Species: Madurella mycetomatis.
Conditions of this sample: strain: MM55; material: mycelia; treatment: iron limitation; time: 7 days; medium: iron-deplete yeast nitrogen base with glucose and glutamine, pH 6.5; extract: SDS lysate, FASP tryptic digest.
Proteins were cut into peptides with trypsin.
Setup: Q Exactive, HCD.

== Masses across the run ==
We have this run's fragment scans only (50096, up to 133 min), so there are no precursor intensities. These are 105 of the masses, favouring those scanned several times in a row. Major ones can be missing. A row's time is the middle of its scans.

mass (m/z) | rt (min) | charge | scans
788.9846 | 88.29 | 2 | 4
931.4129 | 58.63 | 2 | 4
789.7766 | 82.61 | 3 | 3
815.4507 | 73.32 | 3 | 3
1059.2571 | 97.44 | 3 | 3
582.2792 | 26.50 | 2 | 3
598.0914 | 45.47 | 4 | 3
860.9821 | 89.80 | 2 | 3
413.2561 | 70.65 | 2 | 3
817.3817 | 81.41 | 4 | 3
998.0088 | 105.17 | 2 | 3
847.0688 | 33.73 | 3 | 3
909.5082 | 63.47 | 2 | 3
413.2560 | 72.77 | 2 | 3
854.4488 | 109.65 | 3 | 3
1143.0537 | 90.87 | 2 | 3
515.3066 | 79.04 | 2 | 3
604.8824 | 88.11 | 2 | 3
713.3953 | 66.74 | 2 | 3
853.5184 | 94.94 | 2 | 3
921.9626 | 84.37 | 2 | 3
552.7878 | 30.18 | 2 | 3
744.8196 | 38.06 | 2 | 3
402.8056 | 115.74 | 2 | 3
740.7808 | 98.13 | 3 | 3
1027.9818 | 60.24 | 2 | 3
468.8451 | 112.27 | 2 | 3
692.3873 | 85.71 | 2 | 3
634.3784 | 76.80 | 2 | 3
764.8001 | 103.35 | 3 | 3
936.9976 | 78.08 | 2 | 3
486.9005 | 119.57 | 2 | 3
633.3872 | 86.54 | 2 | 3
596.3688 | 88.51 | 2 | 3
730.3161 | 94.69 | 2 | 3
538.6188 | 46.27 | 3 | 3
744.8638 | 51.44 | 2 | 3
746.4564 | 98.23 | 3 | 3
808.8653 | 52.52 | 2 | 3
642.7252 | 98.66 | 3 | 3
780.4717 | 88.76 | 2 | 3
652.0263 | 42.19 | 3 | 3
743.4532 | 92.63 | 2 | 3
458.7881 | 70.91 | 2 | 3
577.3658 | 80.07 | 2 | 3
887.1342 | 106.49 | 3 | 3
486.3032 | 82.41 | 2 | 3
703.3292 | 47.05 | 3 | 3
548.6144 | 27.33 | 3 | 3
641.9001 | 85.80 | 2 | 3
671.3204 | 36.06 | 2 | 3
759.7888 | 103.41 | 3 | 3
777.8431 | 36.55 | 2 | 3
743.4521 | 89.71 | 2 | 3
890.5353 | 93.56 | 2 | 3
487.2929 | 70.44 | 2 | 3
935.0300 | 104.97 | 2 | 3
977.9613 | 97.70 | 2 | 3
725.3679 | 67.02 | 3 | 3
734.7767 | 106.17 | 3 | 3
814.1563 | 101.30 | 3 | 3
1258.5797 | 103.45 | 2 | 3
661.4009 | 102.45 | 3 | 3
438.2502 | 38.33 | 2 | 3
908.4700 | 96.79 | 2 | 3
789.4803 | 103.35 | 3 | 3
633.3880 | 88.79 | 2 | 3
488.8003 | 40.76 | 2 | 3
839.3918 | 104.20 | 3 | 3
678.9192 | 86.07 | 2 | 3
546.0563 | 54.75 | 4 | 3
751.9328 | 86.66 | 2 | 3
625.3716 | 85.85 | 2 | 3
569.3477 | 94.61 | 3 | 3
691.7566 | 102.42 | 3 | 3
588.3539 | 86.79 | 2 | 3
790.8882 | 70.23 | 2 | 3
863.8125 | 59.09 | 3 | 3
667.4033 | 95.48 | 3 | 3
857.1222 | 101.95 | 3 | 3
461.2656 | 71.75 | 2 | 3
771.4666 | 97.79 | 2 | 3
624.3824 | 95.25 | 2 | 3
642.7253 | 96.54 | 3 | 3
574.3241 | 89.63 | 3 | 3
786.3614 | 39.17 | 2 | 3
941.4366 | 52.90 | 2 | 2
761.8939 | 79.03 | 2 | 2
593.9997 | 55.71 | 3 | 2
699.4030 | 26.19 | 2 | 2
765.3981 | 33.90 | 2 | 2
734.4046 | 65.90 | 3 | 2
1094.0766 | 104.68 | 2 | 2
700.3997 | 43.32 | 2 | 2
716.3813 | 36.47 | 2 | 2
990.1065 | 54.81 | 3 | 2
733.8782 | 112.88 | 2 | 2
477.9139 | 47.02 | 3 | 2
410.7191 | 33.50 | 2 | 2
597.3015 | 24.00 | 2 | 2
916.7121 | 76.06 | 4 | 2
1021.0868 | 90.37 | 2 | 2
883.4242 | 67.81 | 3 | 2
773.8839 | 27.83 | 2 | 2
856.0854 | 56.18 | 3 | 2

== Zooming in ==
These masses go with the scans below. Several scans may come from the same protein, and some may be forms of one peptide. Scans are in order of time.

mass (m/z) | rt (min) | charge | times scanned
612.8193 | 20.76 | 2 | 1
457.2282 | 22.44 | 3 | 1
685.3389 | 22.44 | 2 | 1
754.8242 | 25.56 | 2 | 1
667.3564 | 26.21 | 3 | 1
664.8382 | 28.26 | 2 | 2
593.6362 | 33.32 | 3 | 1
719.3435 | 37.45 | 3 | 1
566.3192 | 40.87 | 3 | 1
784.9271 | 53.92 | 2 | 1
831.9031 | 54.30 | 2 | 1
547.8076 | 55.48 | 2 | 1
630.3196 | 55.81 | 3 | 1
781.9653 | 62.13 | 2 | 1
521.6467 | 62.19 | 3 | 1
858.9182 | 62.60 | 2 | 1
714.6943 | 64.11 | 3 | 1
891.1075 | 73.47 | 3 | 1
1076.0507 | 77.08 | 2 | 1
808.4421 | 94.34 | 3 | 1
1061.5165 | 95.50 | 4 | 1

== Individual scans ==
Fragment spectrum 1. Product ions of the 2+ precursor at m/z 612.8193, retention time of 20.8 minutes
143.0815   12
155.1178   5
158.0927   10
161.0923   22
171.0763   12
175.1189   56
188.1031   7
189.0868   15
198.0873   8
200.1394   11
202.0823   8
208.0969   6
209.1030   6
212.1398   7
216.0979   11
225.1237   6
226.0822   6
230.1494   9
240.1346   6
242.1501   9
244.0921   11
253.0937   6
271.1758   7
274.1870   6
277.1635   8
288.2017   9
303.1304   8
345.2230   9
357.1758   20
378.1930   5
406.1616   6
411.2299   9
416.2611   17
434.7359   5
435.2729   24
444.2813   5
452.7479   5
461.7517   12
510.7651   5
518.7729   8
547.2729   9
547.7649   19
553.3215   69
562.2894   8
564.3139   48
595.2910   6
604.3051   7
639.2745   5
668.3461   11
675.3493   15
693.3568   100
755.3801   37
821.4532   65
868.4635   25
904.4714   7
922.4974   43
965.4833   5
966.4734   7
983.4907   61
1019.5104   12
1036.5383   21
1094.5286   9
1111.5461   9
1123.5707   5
Peak identities:
* 553.3215 = y(5)
* 983.4907 = y(9)
* 175.1189 = y(1)
* 755.3801 = y(7)
* 868.4635 = y(8)
* 357.1758 = b(3)
* 547.7649 = y(10)-17^2
* 416.2611 = y(4)
* 143.0815 = int. AA
* 668.3461 = y(6)
* 244.0921 = int. QD
* 216.0979 = int. QD-28
* 158.0927 = y(1)-17
* 242.1501 = b(2)
* 547.2729 = y(10)-18^2
* 1111.5461 = y(10)
* 345.2230 = y(3)
* 1094.5286 = y(10)-17
* 277.1635 = y(5)^2
* 604.3051 = prec-17^2
* 209.1030 = int. HA
* 225.1237 = b(2)-17
* 253.0937 = int. DH
* 274.1870 = y(2)
* 378.1930 = y(7)^2
* 434.7359 = y(8)^2
* 965.4833 = y(9)-18
Top hit: IQDLSDHAAVR, 0.99
Source protein: Squalene monooxygenase (MMYC01_203602, A0A175W9A7)

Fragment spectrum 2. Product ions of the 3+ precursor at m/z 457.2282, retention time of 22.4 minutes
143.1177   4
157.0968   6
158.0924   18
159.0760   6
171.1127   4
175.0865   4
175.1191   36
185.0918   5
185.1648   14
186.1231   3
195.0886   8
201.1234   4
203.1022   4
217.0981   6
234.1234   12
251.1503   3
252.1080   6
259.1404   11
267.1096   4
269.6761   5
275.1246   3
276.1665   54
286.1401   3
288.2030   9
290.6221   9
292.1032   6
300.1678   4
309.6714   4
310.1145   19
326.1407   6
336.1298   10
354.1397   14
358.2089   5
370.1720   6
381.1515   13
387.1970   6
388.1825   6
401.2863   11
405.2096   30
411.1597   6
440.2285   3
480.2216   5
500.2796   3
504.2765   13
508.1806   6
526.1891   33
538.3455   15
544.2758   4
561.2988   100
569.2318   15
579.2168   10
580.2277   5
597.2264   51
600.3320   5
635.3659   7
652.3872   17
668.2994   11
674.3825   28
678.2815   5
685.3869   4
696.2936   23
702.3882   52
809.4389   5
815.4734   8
Peak identities:
* 561.2988 = y(5)
* 276.1665 = y(2)
* 597.2264 = b(6)
* 175.1191 = y(1)
* 526.1891 = b(5)
* 405.2096 = y(3)
* 674.3825 = y(6)
* 696.2936 = b(7)
* 310.1145 = int. HGD
* 158.0924 = y(1)-17
* 569.2318 = a(6)
* 354.1397 = b(3)
* 504.2765 = y(4)
* 381.1515 = int. HGDA
* 259.1404 = y(2)-17
* 668.2994 = a(7)
* 579.2168 = b(6)-18
* 336.1298 = b(3)-18
* 195.0886 = int. HG
* 387.1970 = y(3)-18
* 157.0968 = int. GV
* 508.1806 = b(5)-18
* 411.1597 = b(4)
* 388.1825 = y(3)-17
* 678.2815 = b(7)-18
* 143.1177 = int. AV-28
* 171.1127 = int. AV
* 267.1096 = int. EH
* 544.2758 = y(5)-17
* 286.1401 = int. DAV
Top hit: SEHGDAVLGVETR, 0.99
Source protein: Squalene monooxygenase (MMYC01_203602, A0A175W9A7)

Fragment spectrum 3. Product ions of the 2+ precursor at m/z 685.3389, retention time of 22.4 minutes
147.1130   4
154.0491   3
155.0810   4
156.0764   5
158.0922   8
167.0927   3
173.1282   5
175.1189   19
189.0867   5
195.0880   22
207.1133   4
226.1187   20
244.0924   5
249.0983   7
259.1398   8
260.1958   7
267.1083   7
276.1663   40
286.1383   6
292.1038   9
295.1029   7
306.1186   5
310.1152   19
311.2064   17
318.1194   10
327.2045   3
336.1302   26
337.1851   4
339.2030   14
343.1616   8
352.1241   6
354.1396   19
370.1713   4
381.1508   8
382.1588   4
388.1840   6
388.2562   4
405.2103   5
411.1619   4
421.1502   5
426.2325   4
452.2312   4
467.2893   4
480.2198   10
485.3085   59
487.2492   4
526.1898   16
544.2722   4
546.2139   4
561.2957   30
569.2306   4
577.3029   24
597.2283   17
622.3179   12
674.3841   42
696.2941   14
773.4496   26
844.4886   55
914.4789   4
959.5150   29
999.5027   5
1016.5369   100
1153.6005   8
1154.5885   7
The same neutral mass as scan 2, in a different charge state and at about the same time. Shared peaks include scan 2's b(5), b(6), b(7), y(1), y(2), y(3), y(5) and y(6).
Peak identities:
* 1016.5369 = y(10)
* 844.4886 = y(8)
* 674.3841 = y(6)
* 276.1663 = y(2)
* 561.2957 = y(5)
* 959.5150 = y(9)
* 773.4496 = y(7)
* 336.1302 = b(3)-18
* 577.3029 = y(11)^2
* 195.0880 = int. HG
* 175.1189 = y(1)
* 354.1396 = b(3)
* 310.1152 = int. HGD
* 597.2283 = b(6)
* 526.1898 = b(5)
* 696.2941 = b(7)
* 381.1508 = int. HGDA
* 158.0922 = y(1)-17
* 343.1616 = int. GDAV
* 259.1398 = y(2)-17
* 1153.6005 = y(11)
* 249.0983 = int. EH-18
* 267.1083 = int. EH
* 388.1840 = y(3)-17
* 286.1383 = int. DAV
* 244.0924 = int. GDA
* 189.0867 = a(2)
* 405.2103 = y(3)
* 999.5027 = y(10)-17
* 544.2722 = y(5)-17
* 411.1619 = b(4)
* 487.2492 = y(4)-17
* 569.2306 = a(6)
* 167.0927 = int. HG-28
Top hit: SEHGDAVLGVETR, 0.99
Source protein: Squalene monooxygenase (MMYC01_203602, A0A175W9A7)

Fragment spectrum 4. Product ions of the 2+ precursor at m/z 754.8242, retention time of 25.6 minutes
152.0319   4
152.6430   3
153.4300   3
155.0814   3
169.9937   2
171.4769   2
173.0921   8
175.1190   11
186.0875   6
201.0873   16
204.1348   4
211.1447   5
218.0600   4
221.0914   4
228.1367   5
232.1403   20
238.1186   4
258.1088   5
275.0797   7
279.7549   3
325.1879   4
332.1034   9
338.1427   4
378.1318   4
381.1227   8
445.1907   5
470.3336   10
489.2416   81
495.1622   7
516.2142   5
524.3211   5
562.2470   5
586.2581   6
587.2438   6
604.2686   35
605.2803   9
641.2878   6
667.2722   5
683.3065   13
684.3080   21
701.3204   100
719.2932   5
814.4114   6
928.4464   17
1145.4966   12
Peak identities: nothing assigned
Top hit: unassigned

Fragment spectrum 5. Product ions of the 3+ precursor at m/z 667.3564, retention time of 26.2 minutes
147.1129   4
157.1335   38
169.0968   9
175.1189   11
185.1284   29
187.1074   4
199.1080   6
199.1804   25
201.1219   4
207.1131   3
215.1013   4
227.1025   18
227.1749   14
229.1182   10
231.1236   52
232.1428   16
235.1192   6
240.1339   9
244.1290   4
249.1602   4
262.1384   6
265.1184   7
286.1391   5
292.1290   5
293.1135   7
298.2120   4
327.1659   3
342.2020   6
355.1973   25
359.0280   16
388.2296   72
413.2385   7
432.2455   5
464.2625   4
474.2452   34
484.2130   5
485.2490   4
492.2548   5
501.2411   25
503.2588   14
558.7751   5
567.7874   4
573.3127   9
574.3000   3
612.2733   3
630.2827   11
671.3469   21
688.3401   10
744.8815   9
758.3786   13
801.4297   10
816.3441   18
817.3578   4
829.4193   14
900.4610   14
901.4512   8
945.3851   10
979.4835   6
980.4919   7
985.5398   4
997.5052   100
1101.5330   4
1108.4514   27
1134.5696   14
Peak identities:
* 997.5052 = y(11)
* 388.2296 = y(4)
* 157.1335 = a(2)
* 185.1284 = b(2)
* 355.1973 = int. PEK
* 199.1804 = int. LI-28
* 671.3469 = y(7)
* 227.1025 = int. PE
* 829.4193 = y(9)
* 227.1749 = int. LI
* 1134.5696 = y(12)
* 503.2588 = y(5)
* 900.4610 = y(10)
* 758.3786 = y(8)
* 175.1189 = y(1)
* 229.1182 = int. ID
* 169.0968 = int. PA
* 744.8815 = y(15)^2
* 240.1339 = int. PAA
* 413.2385 = b(4)
* 199.1080 = int. PE-28
* 235.1192 = int. HP
* 342.2020 = int. LID
* 492.2548 = int. PEKH
* 558.7751 = y(12)-18^2
* 567.7874 = y(12)^2
* 985.5398 = b(9)-18
* 298.2120 = b(3)
* 187.1074 = int. DV-28
* 201.1219 = int. ID-28
* 215.1013 = int. DV
* 574.3000 = y(6)
* 327.1659 = int. PAAS
Top hit: ALIDVPEKHPAASPAN[+0.9840]GGVR, 0.99
Source protein: Squalene monooxygenase (MMYC01_203602, A0A175W9A7)

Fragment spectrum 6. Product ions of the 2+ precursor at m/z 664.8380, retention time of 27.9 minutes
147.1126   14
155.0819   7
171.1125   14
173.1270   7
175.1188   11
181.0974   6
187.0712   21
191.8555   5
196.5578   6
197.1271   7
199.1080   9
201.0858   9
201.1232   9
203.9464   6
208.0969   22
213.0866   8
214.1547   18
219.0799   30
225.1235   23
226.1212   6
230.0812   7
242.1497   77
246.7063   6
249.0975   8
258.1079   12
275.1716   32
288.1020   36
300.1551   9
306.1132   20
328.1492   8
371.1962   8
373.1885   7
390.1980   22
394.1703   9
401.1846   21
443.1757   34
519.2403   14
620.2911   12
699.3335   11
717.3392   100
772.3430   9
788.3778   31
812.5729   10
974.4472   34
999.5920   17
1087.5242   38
Peak identities: nothing assigned
Top hit: none found

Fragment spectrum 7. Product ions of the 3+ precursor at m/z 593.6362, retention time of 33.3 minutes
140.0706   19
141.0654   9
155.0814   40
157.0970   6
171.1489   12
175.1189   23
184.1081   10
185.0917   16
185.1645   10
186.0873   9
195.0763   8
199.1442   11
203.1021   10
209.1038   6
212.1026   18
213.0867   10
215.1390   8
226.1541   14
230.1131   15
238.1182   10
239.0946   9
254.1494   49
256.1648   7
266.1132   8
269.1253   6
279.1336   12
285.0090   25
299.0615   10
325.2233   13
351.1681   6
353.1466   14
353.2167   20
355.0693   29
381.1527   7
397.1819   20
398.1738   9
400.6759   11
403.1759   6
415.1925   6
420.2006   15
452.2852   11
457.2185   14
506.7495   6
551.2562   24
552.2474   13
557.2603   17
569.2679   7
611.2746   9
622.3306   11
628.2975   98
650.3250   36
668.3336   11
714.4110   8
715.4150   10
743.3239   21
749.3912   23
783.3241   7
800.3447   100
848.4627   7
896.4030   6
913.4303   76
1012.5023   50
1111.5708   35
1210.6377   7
Peak identities:
* 800.3447 = y(7)
* 628.2975 = y(5)
* 913.4303 = y(8)
* 1012.5023 = y(9)
* 254.1494 = int. PGV
* 155.0814 = int. PG
* 650.3250 = b(7)-18
* 1111.5708 = y(10)
* 551.2562 = b(6)-18
* 749.3912 = b(8)-18
* 175.1189 = y(1)
* 743.3239 = y(6)
* 397.1819 = b(4)-18
* 353.2167 = int. PGVV
* 212.1026 = b(2)-18
* 557.2603 = y(4)
* 230.1131 = b(2)
* 420.2006 = y(3)
* 457.2185 = y(8)^2
* 171.1489 = int. VV-28
* 279.1336 = y(4)^2
* 400.6759 = y(7)^2
* 199.1442 = int. VV
* 668.3336 = b(7)
* 452.2852 = int. PGVVV
* 213.0867 = b(2)-17
* 611.2746 = y(5)-17
* 186.0873 = int. AN
* 783.3241 = y(7)-17
* 1210.6377 = y(11)
* 569.2679 = b(6)
* 381.1527 = int. GDAH
* 848.4627 = b(9)-18
* 256.1648 = int. GVV
* 209.1038 = int. AH
* 157.0970 = int. GV
* 403.1759 = y(3)-17
* 269.1253 = int. NPG
* 415.1925 = b(4)
* 506.7495 = y(9)^2
* 896.4030 = y(8)-17
Top hit: QTANPGVVVLGDAHNMR, 0.99
Source protein: Squalene monooxygenase (MMYC01_203602, A0A175W9A7)

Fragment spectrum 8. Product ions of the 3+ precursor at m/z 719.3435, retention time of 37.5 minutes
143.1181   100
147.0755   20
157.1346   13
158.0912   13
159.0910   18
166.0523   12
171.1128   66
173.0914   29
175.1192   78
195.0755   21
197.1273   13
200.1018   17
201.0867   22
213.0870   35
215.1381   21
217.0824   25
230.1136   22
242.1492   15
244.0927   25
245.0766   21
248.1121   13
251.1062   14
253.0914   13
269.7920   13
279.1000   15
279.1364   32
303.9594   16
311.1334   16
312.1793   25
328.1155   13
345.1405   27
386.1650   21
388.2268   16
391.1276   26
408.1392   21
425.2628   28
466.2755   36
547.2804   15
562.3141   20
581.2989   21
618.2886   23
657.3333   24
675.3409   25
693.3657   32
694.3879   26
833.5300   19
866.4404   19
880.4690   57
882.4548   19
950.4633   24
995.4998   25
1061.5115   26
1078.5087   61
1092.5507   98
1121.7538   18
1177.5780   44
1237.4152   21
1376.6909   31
Peak identities:
* 143.1181 = a(2)
* 175.1192 = y(1)
* 171.1128 = b(2)
* 1078.5087 = y(8)
* 1177.5780 = y(9)
* 693.3657 = y(5)
* 1376.6909 = y(11)
* 425.2628 = y(3)
* 1061.5115 = y(8)-17
* 312.1793 = y(2)
* 950.4633 = y(7)
* 408.1392 = int. EYD
* 386.1650 = int. QQE
* 562.3141 = y(4)
* 242.1492 = b(3)
* 158.0912 = y(1)-17
Top hit: GLAEYDEAQVQQEMHIHR isolated at M+2, 0.99
Source protein: CUE domain-containing protein 3 (MMYC01_206069, A0A175W103)

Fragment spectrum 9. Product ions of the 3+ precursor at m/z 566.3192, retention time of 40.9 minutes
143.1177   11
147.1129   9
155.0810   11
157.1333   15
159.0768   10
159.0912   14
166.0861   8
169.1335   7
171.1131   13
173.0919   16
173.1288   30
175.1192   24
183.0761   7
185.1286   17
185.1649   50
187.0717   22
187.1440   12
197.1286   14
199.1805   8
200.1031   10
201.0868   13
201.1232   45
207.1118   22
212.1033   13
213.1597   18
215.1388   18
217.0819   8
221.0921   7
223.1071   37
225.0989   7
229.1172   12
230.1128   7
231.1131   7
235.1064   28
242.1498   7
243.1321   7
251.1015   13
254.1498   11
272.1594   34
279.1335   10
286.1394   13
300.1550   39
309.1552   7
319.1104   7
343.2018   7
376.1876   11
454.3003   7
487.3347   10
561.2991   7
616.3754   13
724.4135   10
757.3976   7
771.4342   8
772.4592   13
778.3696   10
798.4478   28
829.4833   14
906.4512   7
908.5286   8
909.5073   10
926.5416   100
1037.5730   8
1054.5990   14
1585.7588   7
Peak identities:
* 926.5416 = y(9)
* 185.1649 = a(2)
* 300.1550 = int. GEL
* 213.1597 = b(2)
* 1054.5990 = y(10)
* 829.4833 = y(8)
* 616.3754 = y(5)
* 772.4592 = y(7)
* 286.1394 = int. VGE
* 212.1033 = int. PGG
* 909.5073 = y(9)-17
* 487.3347 = y(4)
* 147.1129 = y(1)
* 1037.5730 = y(10)-17
* 908.5286 = y(9)-18
Top hit: IVGELMQPGGVEALRK, 0.99
Source protein: Squalene monooxygenase (MMYC01_203602, A0A175W9A7)

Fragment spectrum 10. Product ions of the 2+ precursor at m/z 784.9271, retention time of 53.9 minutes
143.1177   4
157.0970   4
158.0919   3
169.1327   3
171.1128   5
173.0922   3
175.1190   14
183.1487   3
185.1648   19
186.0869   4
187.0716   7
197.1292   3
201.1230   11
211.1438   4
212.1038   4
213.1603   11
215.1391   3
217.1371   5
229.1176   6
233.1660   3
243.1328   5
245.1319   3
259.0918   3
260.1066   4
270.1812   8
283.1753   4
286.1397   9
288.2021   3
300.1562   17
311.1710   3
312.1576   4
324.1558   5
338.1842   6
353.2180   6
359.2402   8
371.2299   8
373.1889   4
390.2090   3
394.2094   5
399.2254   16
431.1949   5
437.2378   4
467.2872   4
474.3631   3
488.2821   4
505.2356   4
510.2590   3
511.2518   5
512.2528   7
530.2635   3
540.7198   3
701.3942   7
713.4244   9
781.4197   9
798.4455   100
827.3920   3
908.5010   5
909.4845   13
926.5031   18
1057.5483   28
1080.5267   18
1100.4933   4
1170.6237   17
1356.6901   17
Against scan 9, this peptide measures about 128.10 Da lighter. The peaks in common include that scan's b(2). Moved by the same mass: that scan's y(4) to 359.2402 (y(3) here), y(5) to 488.2821 (y(4) here), y(8) to 701.3942 (y(7) here), y(9) to 798.4455 (y(8) here), y(10) to 926.5031 (y(9) here).
Peak identities:
* 798.4455 = y(8)
* 1057.5483 = y(10)
* 185.1648 = a(2)
* 926.5031 = y(9)
* 1356.6901 = y(13)
* 300.1562 = int. GEL
* 1170.6237 = y(11)
* 399.2254 = b(4)
* 175.1190 = y(1)
* 909.4845 = y(9)-17
* 201.1230 = int. VE-28
* 213.1603 = b(2)
* 781.4197 = y(8)-17
* 286.1397 = int. VGE
* 270.1812 = b(3)
* 371.2299 = a(4)
* 359.2402 = y(3)
* 187.0716 = int. GE
* 701.3942 = y(7)
* 229.1176 = int. VE
* 908.5010 = y(9)-18
* 217.1371 = int. LM-28
* 431.1949 = int. GELM
* 511.2518 = int. PGGVEA
* 243.1328 = int. EL
* 157.0970 = int. VG
* 488.2821 = y(4)
* 260.1066 = int. MQ
* 212.1038 = int. PGG
* 373.1889 = int. LMQ
* 215.1391 = int. EL-28
* 245.1319 = int. LM
* 288.2021 = y(2)
* 311.1710 = int. PGGV
* 158.0919 = y(1)-17
Top hit: IVGELMQPGGVEALR, 0.99
Source protein: Squalene monooxygenase (MMYC01_203602, A0A175W9A7)

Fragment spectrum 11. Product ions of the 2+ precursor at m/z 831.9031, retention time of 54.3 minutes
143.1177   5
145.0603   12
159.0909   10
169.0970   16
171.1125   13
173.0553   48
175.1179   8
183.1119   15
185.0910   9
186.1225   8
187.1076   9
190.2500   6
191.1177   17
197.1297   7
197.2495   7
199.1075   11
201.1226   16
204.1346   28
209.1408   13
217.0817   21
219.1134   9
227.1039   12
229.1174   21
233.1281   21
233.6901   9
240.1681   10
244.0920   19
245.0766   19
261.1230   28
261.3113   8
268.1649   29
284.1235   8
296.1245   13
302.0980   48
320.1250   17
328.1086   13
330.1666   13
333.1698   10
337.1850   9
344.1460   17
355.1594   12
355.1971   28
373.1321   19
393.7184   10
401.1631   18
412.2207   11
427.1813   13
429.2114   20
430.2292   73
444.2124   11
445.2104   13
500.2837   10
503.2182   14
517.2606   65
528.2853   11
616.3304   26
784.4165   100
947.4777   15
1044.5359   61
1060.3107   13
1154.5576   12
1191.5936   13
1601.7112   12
Peak identities:
* 784.4165 = y(8)
* 430.2292 = y(4)
* 517.2606 = y(5)
* 1044.5359 = y(10)
* 173.0553 = b(2)
* 302.0980 = b(3)
* 268.1649 = int. PAV
* 355.1971 = int. PAVS
* 204.1346 = y(2)
* 261.1230 = int. PY
* 616.3304 = y(6)
* 217.0817 = int. DE-28
* 229.1174 = int. EV
* 233.1281 = int. PY-28
* 429.2114 = int. PYPA
* 245.0766 = int. DE
* 401.1631 = b(4)
* 344.1460 = int. DEV
* 191.1177 = int. AF-28
* 169.0970 = int. PA
* 201.1226 = int. EV-28
* 947.4777 = y(9)
* 1191.5936 = y(11)
* 171.1125 = int. VA
* 145.0603 = a(2)
* 227.1039 = int. PE
* 199.1075 = int. PE-28
* 412.2207 = y(4)-18
* 187.1076 = y(2)-17
* 185.0910 = int. SP
* 219.1134 = int. AF
* 284.1235 = int. PEG
* 186.1225 = y(2)-18
* 143.1177 = int. VA-28
Top hit: GDEVAFPYPAVSPEGK, 0.99
Source protein: Squalene monooxygenase (MMYC01_203602, A0A175W9A7)

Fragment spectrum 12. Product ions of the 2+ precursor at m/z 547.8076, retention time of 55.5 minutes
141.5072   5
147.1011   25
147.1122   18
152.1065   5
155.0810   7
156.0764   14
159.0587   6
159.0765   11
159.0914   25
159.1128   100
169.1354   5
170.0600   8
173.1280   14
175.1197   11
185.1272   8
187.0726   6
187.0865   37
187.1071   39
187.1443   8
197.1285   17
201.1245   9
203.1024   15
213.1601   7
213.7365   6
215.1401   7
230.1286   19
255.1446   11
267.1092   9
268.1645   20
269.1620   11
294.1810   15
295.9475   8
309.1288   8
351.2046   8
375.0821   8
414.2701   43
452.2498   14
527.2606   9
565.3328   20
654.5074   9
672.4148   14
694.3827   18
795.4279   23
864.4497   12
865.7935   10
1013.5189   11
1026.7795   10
Peak identities:
* 159.1128 = a(2)
* 187.1071 = b(2)
* 795.4279 = y(7)
* 565.3328 = y(5)
* 147.1122 = y(1)
* 694.3827 = y(6)
* 294.1810 = y(2)
* 452.2498 = y(4)
Top hit: SVLTELGTFK, 0.99
Source protein: CUE domain-containing protein 3 (MMYC01_206069, A0A175W103)

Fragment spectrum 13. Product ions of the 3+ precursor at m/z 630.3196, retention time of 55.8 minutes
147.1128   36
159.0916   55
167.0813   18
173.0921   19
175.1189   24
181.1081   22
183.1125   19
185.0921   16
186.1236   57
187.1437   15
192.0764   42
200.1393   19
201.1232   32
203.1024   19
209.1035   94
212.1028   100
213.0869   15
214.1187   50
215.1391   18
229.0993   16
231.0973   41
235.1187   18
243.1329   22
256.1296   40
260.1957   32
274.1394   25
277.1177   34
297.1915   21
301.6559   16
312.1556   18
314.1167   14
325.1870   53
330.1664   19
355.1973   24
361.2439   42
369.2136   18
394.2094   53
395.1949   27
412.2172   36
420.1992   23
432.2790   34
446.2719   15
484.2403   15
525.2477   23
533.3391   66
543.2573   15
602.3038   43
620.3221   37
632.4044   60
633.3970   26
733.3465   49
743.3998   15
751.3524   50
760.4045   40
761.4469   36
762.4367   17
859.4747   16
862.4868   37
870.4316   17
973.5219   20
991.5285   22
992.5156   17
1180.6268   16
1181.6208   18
Peak identities:
* 209.1035 = b(2)
* 533.3391 = y(5)
* 632.4044 = y(6)
* 325.1870 = int. PNI
* 751.3524 = b(7)
* 733.3465 = b(7)-18
* 602.3038 = b(6)-18
* 361.2439 = y(3)
* 256.1296 = int. TAT-18
* 862.4868 = y(8)
* 620.3221 = b(6)
* 412.2172 = int. PNIS
* 147.1128 = y(1)
* 761.4469 = y(7)
* 432.2790 = y(4)
* 260.1957 = y(2)
* 274.1394 = int. TAT
* 420.1992 = b(4)
* 181.1081 = a(2)
* 991.5285 = y(9)
* 973.5219 = y(9)-18
* 330.1664 = int. TEV
* 312.1556 = int. TEV-18
* 301.6559 = b(6)-18^2
* 543.2573 = int. PNISM
Top hit: AHPNISMFETEVTATIK, 0.99
Source protein: Squalene monooxygenase (MMYC01_203602, A0A175W9A7)

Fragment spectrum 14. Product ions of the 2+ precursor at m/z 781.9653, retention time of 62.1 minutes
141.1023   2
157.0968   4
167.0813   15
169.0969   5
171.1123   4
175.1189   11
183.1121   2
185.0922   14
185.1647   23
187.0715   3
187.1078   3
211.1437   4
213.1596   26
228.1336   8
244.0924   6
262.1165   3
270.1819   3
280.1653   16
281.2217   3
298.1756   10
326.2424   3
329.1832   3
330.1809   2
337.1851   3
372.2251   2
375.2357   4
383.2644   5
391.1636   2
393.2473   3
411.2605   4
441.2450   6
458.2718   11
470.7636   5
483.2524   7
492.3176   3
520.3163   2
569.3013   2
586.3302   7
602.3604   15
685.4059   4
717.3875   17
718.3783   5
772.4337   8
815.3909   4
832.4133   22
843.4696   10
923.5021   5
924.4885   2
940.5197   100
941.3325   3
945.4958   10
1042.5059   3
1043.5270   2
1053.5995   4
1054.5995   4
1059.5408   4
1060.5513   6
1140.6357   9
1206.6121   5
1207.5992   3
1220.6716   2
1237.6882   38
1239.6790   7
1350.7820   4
Peak identities:
* 940.5197 = y(9)
* 1237.6882 = y(12)
* 213.1596 = b(2)
* 185.1647 = a(2)
* 280.1653 = int. LPS-18
* 167.0813 = int. PS-18
* 185.0922 = int. PS
* 458.2718 = y(4)
* 175.1189 = y(1)
* 298.1756 = int. LPS
* 843.4696 = y(8)
* 1140.6357 = y(11)
* 772.4337 = y(7)
* 228.1336 = int. VQ
* 483.2524 = int. PASVQ
* 586.3302 = y(5)
* 441.2450 = y(4)-17
* 470.7636 = y(9)^2
* 169.0969 = int. PA
* 923.5021 = y(9)-17
* 1054.5995 = y(10)+i
* 157.0968 = int. PS-28
* 411.2605 = int. LPSL
* 1053.5995 = y(10)
* 211.1437 = int. LP
* 1350.7820 = y(13)
* 326.2424 = b(3)
* 492.3176 = b(5)-18
* 187.1078 = int. SV
* 141.1023 = int. PA-28
* 569.3013 = y(5)-17
* 1220.6716 = y(12)-17
Top hit: IVLPSLPASVQPSVR, 0.99
Source protein: Squalene monooxygenase (MMYC01_203602, A0A175W9A7)

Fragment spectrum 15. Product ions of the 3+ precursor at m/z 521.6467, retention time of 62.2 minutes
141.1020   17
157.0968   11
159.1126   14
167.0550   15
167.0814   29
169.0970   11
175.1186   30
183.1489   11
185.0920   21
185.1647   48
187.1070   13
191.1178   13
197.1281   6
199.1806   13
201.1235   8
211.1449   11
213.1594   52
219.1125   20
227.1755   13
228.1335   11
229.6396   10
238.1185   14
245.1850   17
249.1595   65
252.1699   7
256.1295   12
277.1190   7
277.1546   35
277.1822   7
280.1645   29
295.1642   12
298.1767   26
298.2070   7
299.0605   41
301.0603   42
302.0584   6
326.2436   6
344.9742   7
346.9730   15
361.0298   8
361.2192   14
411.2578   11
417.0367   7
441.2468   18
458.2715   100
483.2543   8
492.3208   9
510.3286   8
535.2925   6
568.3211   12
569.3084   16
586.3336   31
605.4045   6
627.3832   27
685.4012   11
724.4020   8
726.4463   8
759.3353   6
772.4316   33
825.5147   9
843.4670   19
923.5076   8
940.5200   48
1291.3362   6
The same neutral mass as scan 14, in a different charge state and at about the same time. Shared peaks include that scan's b(2), b(3), y(1), y(4), y(5), y(7), y(8) and y(9).
Peak identities:
* 458.2715 = y(4)
* 213.1594 = b(2)
* 185.1647 = a(2)
* 940.5200 = y(9)
* 772.4316 = y(7)
* 586.3336 = y(5)
* 175.1186 = y(1)
* 280.1645 = int. LPS-18
* 167.0814 = int. PS-18
* 298.1767 = int. LPS
* 185.0920 = int. PS
* 843.4670 = y(8)
* 441.2468 = y(4)-17
* 141.1020 = int. PA-28
* 569.3084 = y(5)-17
* 361.2192 = y(3)
* 159.1126 = int. SV-28
* 238.1185 = int. PAS-18
* 187.1070 = int. SV
* 568.3211 = y(5)-18
* 256.1295 = int. PAS
* 685.4012 = y(6)
* 157.0968 = int. PS-28
* 211.1449 = int. LP
* 169.0970 = int. PA
* 228.1335 = int. VQ
* 183.1489 = int. LP-28
* 411.2578 = int. LPSL
* 229.6396 = y(4)^2
* 492.3208 = b(5)-18
* 483.2543 = int. PASVQ
* 510.3286 = b(5)
* 201.1235 = int. SL
* 605.4045 = b(6)-18
* 326.2436 = b(3)
Top hit: IVLPSLPASVQPSVR, 0.99
Source protein: Squalene monooxygenase (MMYC01_203602, A0A175W9A7)

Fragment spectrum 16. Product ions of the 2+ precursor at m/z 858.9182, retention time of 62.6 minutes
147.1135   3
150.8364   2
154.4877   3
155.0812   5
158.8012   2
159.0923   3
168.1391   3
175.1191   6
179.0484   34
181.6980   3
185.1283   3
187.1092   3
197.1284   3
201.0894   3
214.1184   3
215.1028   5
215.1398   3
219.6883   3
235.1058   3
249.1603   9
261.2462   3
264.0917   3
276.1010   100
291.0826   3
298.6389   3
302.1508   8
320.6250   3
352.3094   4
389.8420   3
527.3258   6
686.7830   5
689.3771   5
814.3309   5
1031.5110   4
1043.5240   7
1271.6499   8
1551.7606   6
Peak identities:
* 276.1010 = y(2)
* 179.0484 = y(1)
* 1271.6499 = b(12)
* 1043.5240 = b(10)
* 527.3258 = b(5)
* 197.1284 = int. VP
Top hit: KLGLDGC[+57.0215]LEGIDAVPC[+57.0215], 0.80 / another sequence or form, 0.20
Source protein: Squalene monooxygenase (MMYC01_203602, A0A175W9A7), if the peptide is right

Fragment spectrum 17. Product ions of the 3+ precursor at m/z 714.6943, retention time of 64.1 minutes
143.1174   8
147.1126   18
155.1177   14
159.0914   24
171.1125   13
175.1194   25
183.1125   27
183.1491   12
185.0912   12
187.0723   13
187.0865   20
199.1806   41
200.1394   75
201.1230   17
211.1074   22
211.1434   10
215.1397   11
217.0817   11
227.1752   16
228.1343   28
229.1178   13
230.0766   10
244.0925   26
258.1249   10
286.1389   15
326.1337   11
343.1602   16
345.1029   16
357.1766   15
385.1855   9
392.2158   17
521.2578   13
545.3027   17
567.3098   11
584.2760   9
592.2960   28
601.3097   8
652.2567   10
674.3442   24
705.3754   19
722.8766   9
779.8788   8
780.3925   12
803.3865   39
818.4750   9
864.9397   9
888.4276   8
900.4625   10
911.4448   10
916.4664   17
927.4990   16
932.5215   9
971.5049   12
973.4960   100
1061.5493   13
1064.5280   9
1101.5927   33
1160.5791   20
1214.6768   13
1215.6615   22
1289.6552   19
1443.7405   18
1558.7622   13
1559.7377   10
Peak identities:
* 973.4960 = y(8)
* 200.1394 = a(2)
* 803.3865 = y(6)
* 1101.5927 = y(9)
* 228.1343 = b(2)
* 244.0925 = int. DAG
* 175.1194 = y(1)
* 674.3442 = y(5)
* 211.1074 = b(2)-17
* 1443.7405 = y(13)
* 916.4664 = y(7)
* 201.1230 = int. LD-28
* 545.3027 = y(4)
* 343.1602 = b(3)
* 345.1029 = int. DGGD
* 286.1389 = int. GLD
* 357.1766 = int. LDAG
* 1558.7622 = y(14)
* 187.0723 = int. DA
* 229.1178 = int. LD
* 1214.6768 = y(10)
* 171.1125 = int. GL
* 326.1337 = b(3)-17
* 230.0766 = int. DGG
* 911.4448 = b(18)-17^2
* 900.4625 = y(17)^2
* 864.9397 = y(16)^2
* 779.8788 = y(14)^2
* 143.1174 = int. GL-28
Top hit: NLDAGLDGGDLKGIEEQLER, 0.99
Source protein: CUE domain-containing protein 3 (MMYC01_206069, A0A175W103)

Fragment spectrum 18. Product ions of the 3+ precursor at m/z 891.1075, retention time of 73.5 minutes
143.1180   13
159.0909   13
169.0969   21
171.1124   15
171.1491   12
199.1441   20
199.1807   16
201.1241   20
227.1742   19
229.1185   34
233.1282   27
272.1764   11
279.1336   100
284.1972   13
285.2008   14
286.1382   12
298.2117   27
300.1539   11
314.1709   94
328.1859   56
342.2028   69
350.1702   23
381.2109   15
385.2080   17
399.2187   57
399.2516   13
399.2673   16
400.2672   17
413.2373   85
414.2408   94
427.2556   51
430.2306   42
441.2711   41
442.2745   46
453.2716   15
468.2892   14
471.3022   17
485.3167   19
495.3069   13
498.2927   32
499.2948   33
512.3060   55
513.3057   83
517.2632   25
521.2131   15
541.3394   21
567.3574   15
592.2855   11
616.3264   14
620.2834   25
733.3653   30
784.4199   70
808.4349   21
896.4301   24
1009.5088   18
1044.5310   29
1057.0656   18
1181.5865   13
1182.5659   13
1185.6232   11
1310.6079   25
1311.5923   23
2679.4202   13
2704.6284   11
Relative to scan 11, this peptide measures about 1008.51 Da heavier. Recurring here: that scan's y(4), y(5), y(6), y(8) and y(10). Moved by the same mass: scan 11's b(3) to 1310.6079 (b(11) here).
Peak identities:
* 784.4199 = y(8)
* 430.2306 = y(4)
* 733.3653 = b(6)
* 1044.5310 = y(10)
* 620.2834 = b(5)
* 1310.6079 = b(11)
* 517.2632 = y(5)
* 896.4301 = b(7)
* 1009.5088 = b(8)
* 521.2131 = b(4)
* 616.3264 = y(6)
* 300.1539 = y(6)-17^2
* 592.2855 = a(5)
Top hit: YGYHVIYLGDEVAFPYPAVSPEGK, 0.90
Source protein: Squalene monooxygenase (MMYC01_203602, A0A175W9A7)

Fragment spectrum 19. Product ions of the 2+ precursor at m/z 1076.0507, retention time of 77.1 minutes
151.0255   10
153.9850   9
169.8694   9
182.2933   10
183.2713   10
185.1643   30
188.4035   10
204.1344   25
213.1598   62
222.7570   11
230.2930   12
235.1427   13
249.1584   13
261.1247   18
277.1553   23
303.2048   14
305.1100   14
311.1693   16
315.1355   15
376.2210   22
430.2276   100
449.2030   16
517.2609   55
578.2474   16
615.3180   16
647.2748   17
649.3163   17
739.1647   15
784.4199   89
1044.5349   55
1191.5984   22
Against scan 11, the neutral mass is about 488.30 Da heavier. The peaks in common include that scan's y(2), y(4), y(5), y(8), y(10) and y(11).
Peak identities:
* 430.2276 = y(4)
* 784.4199 = y(8)
* 213.1598 = b(2)
* 1044.5349 = y(10)
* 517.2609 = y(5)
* 185.1643 = a(2)
* 204.1344 = y(2)
* 277.1553 = int. IY
* 376.2210 = b(3)
* 1191.5984 = y(11)
* 261.1247 = int. PY
* 449.2030 = int. YLGD
* 249.1584 = int. IY-28
Top hit: VIYLGDEVAFPYPAVSPEGK, 0.90
Source protein: Squalene monooxygenase (MMYC01_203602, A0A175W9A7)

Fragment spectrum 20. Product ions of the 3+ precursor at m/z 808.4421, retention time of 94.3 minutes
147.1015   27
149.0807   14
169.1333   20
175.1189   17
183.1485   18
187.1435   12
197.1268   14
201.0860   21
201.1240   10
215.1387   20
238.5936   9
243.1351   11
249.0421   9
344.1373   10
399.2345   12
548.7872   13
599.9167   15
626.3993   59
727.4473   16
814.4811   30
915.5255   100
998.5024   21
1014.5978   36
Peak identities:
* 915.5255 = y(8)
* 626.3993 = y(5)
* 1014.5978 = y(9)
* 814.4811 = y(7)
* 201.0860 = int. AE
* 215.1387 = int. EL-28
* 175.1189 = y(1)
* 727.4473 = y(6)
* 399.2345 = y(3)-17
* 243.1351 = int. EL
* 201.1240 = int. SL
Top hit: SGPLNVNDSLVAELVTSTPILQR, 0.90
Source protein: CUE domain-containing protein 3 (MMYC01_206069, A0A175W103)

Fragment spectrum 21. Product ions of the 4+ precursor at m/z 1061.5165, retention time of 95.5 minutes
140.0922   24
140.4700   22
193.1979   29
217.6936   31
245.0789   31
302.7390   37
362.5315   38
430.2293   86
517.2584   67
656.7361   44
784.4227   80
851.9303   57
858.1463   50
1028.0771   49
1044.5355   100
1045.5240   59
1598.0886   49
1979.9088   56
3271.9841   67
Peak identities:
* 1044.5355 = y(10)
* 430.2293 = y(4)
* 784.4227 = y(8)
* 517.2584 = y(5)
Top hit: LGLDGC[+57.0215]LEGIDAVPC[+57.0215]YGYHVIYLGDEVAFPYPAVSPEGK isolated at M+2, 0.60 / another sequence or form, 0.40
Source protein: Squalene monooxygenase (MMYC01_203602, A0A175W9A7), if the peptide is right

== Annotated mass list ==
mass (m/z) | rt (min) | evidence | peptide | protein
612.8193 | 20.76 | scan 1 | IQDLSDHAAVR | Squalene monooxygenase (A0A175W9A7)
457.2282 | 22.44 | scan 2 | SEHGDAVLGVETR | Squalene monooxygenase (A0A175W9A7)
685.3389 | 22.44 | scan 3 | SEHGDAVLGVETR | Squalene monooxygenase (A0A175W9A7)
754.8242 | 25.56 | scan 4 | not assigned | -
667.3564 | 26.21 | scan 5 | ALIDVPEKHPAASPAN[+0.9840]GGVR | Squalene monooxygenase (A0A175W9A7)
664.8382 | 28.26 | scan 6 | not assigned | -
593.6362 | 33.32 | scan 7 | QTANPGVVVLGDAHNMR | Squalene monooxygenase (A0A175W9A7)
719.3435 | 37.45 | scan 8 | GLAEYDEAQVQQEMHIHR isolated at M+2 | CUE domain-containing protein 3 (A0A175W103)
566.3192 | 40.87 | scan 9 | IVGELMQPGGVEALRK | Squalene monooxygenase (A0A175W9A7)
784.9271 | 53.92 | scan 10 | IVGELMQPGGVEALR | Squalene monooxygenase (A0A175W9A7)
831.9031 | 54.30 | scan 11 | GDEVAFPYPAVSPEGK | Squalene monooxygenase (A0A175W9A7)
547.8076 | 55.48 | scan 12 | SVLTELGTFK | CUE domain-containing protein 3 (A0A175W103)
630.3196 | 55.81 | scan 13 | AHPNISMFETEVTATIK | Squalene monooxygenase (A0A175W9A7)
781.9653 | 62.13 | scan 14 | IVLPSLPASVQPSVR | Squalene monooxygenase (A0A175W9A7)
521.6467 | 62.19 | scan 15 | IVLPSLPASVQPSVR | Squalene monooxygenase (A0A175W9A7)
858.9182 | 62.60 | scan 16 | KLGLDGC[+57.0215]LEGIDAVPC[+57.0215] (uncertain) | Squalene monooxygenase (A0A175W9A7), if the peptide is right
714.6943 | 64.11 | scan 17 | NLDAGLDGGDLKGIEEQLER | CUE domain-containing protein 3 (A0A175W103)
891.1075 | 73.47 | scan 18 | YGYHVIYLGDEVAFPYPAVSPEGK | Squalene monooxygenase (A0A175W9A7)
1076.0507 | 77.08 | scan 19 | VIYLGDEVAFPYPAVSPEGK | Squalene monooxygenase (A0A175W9A7)
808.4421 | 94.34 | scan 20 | SGPLNVNDSLVAELVTSTPILQR | CUE domain-containing protein 3 (A0A175W103)
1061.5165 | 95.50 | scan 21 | LGLDGC[+57.0215]LEGIDAVPC[+57.0215]YGYHVIYLGDEVAFPYPAVSPEGK isolated at M+2 (uncertain) | Squalene monooxygenase (A0A175W9A7), if the peptide is right

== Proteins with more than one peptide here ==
- Scans 1, 2, 3, 5, 7, 9, 10, 11, 13, 14, 15, 18 and 19: 11 peptides of Squalene monooxygenase (MMYC01_203602, A0A175W9A7). These scans cover residues 60-75, 91-114, 177-206, 288-307, 313-327, 349-365 and 392-402 of its 527 residues. Scans 16 and 21 may belong here too.
- Scans 8, 12, 17 and 20: 4 peptides of CUE domain-containing protein 3 (MMYC01_206069, A0A175W103). These scans cover residues 154-173, 249-271, 288-297 and 319-336 of its 679 residues.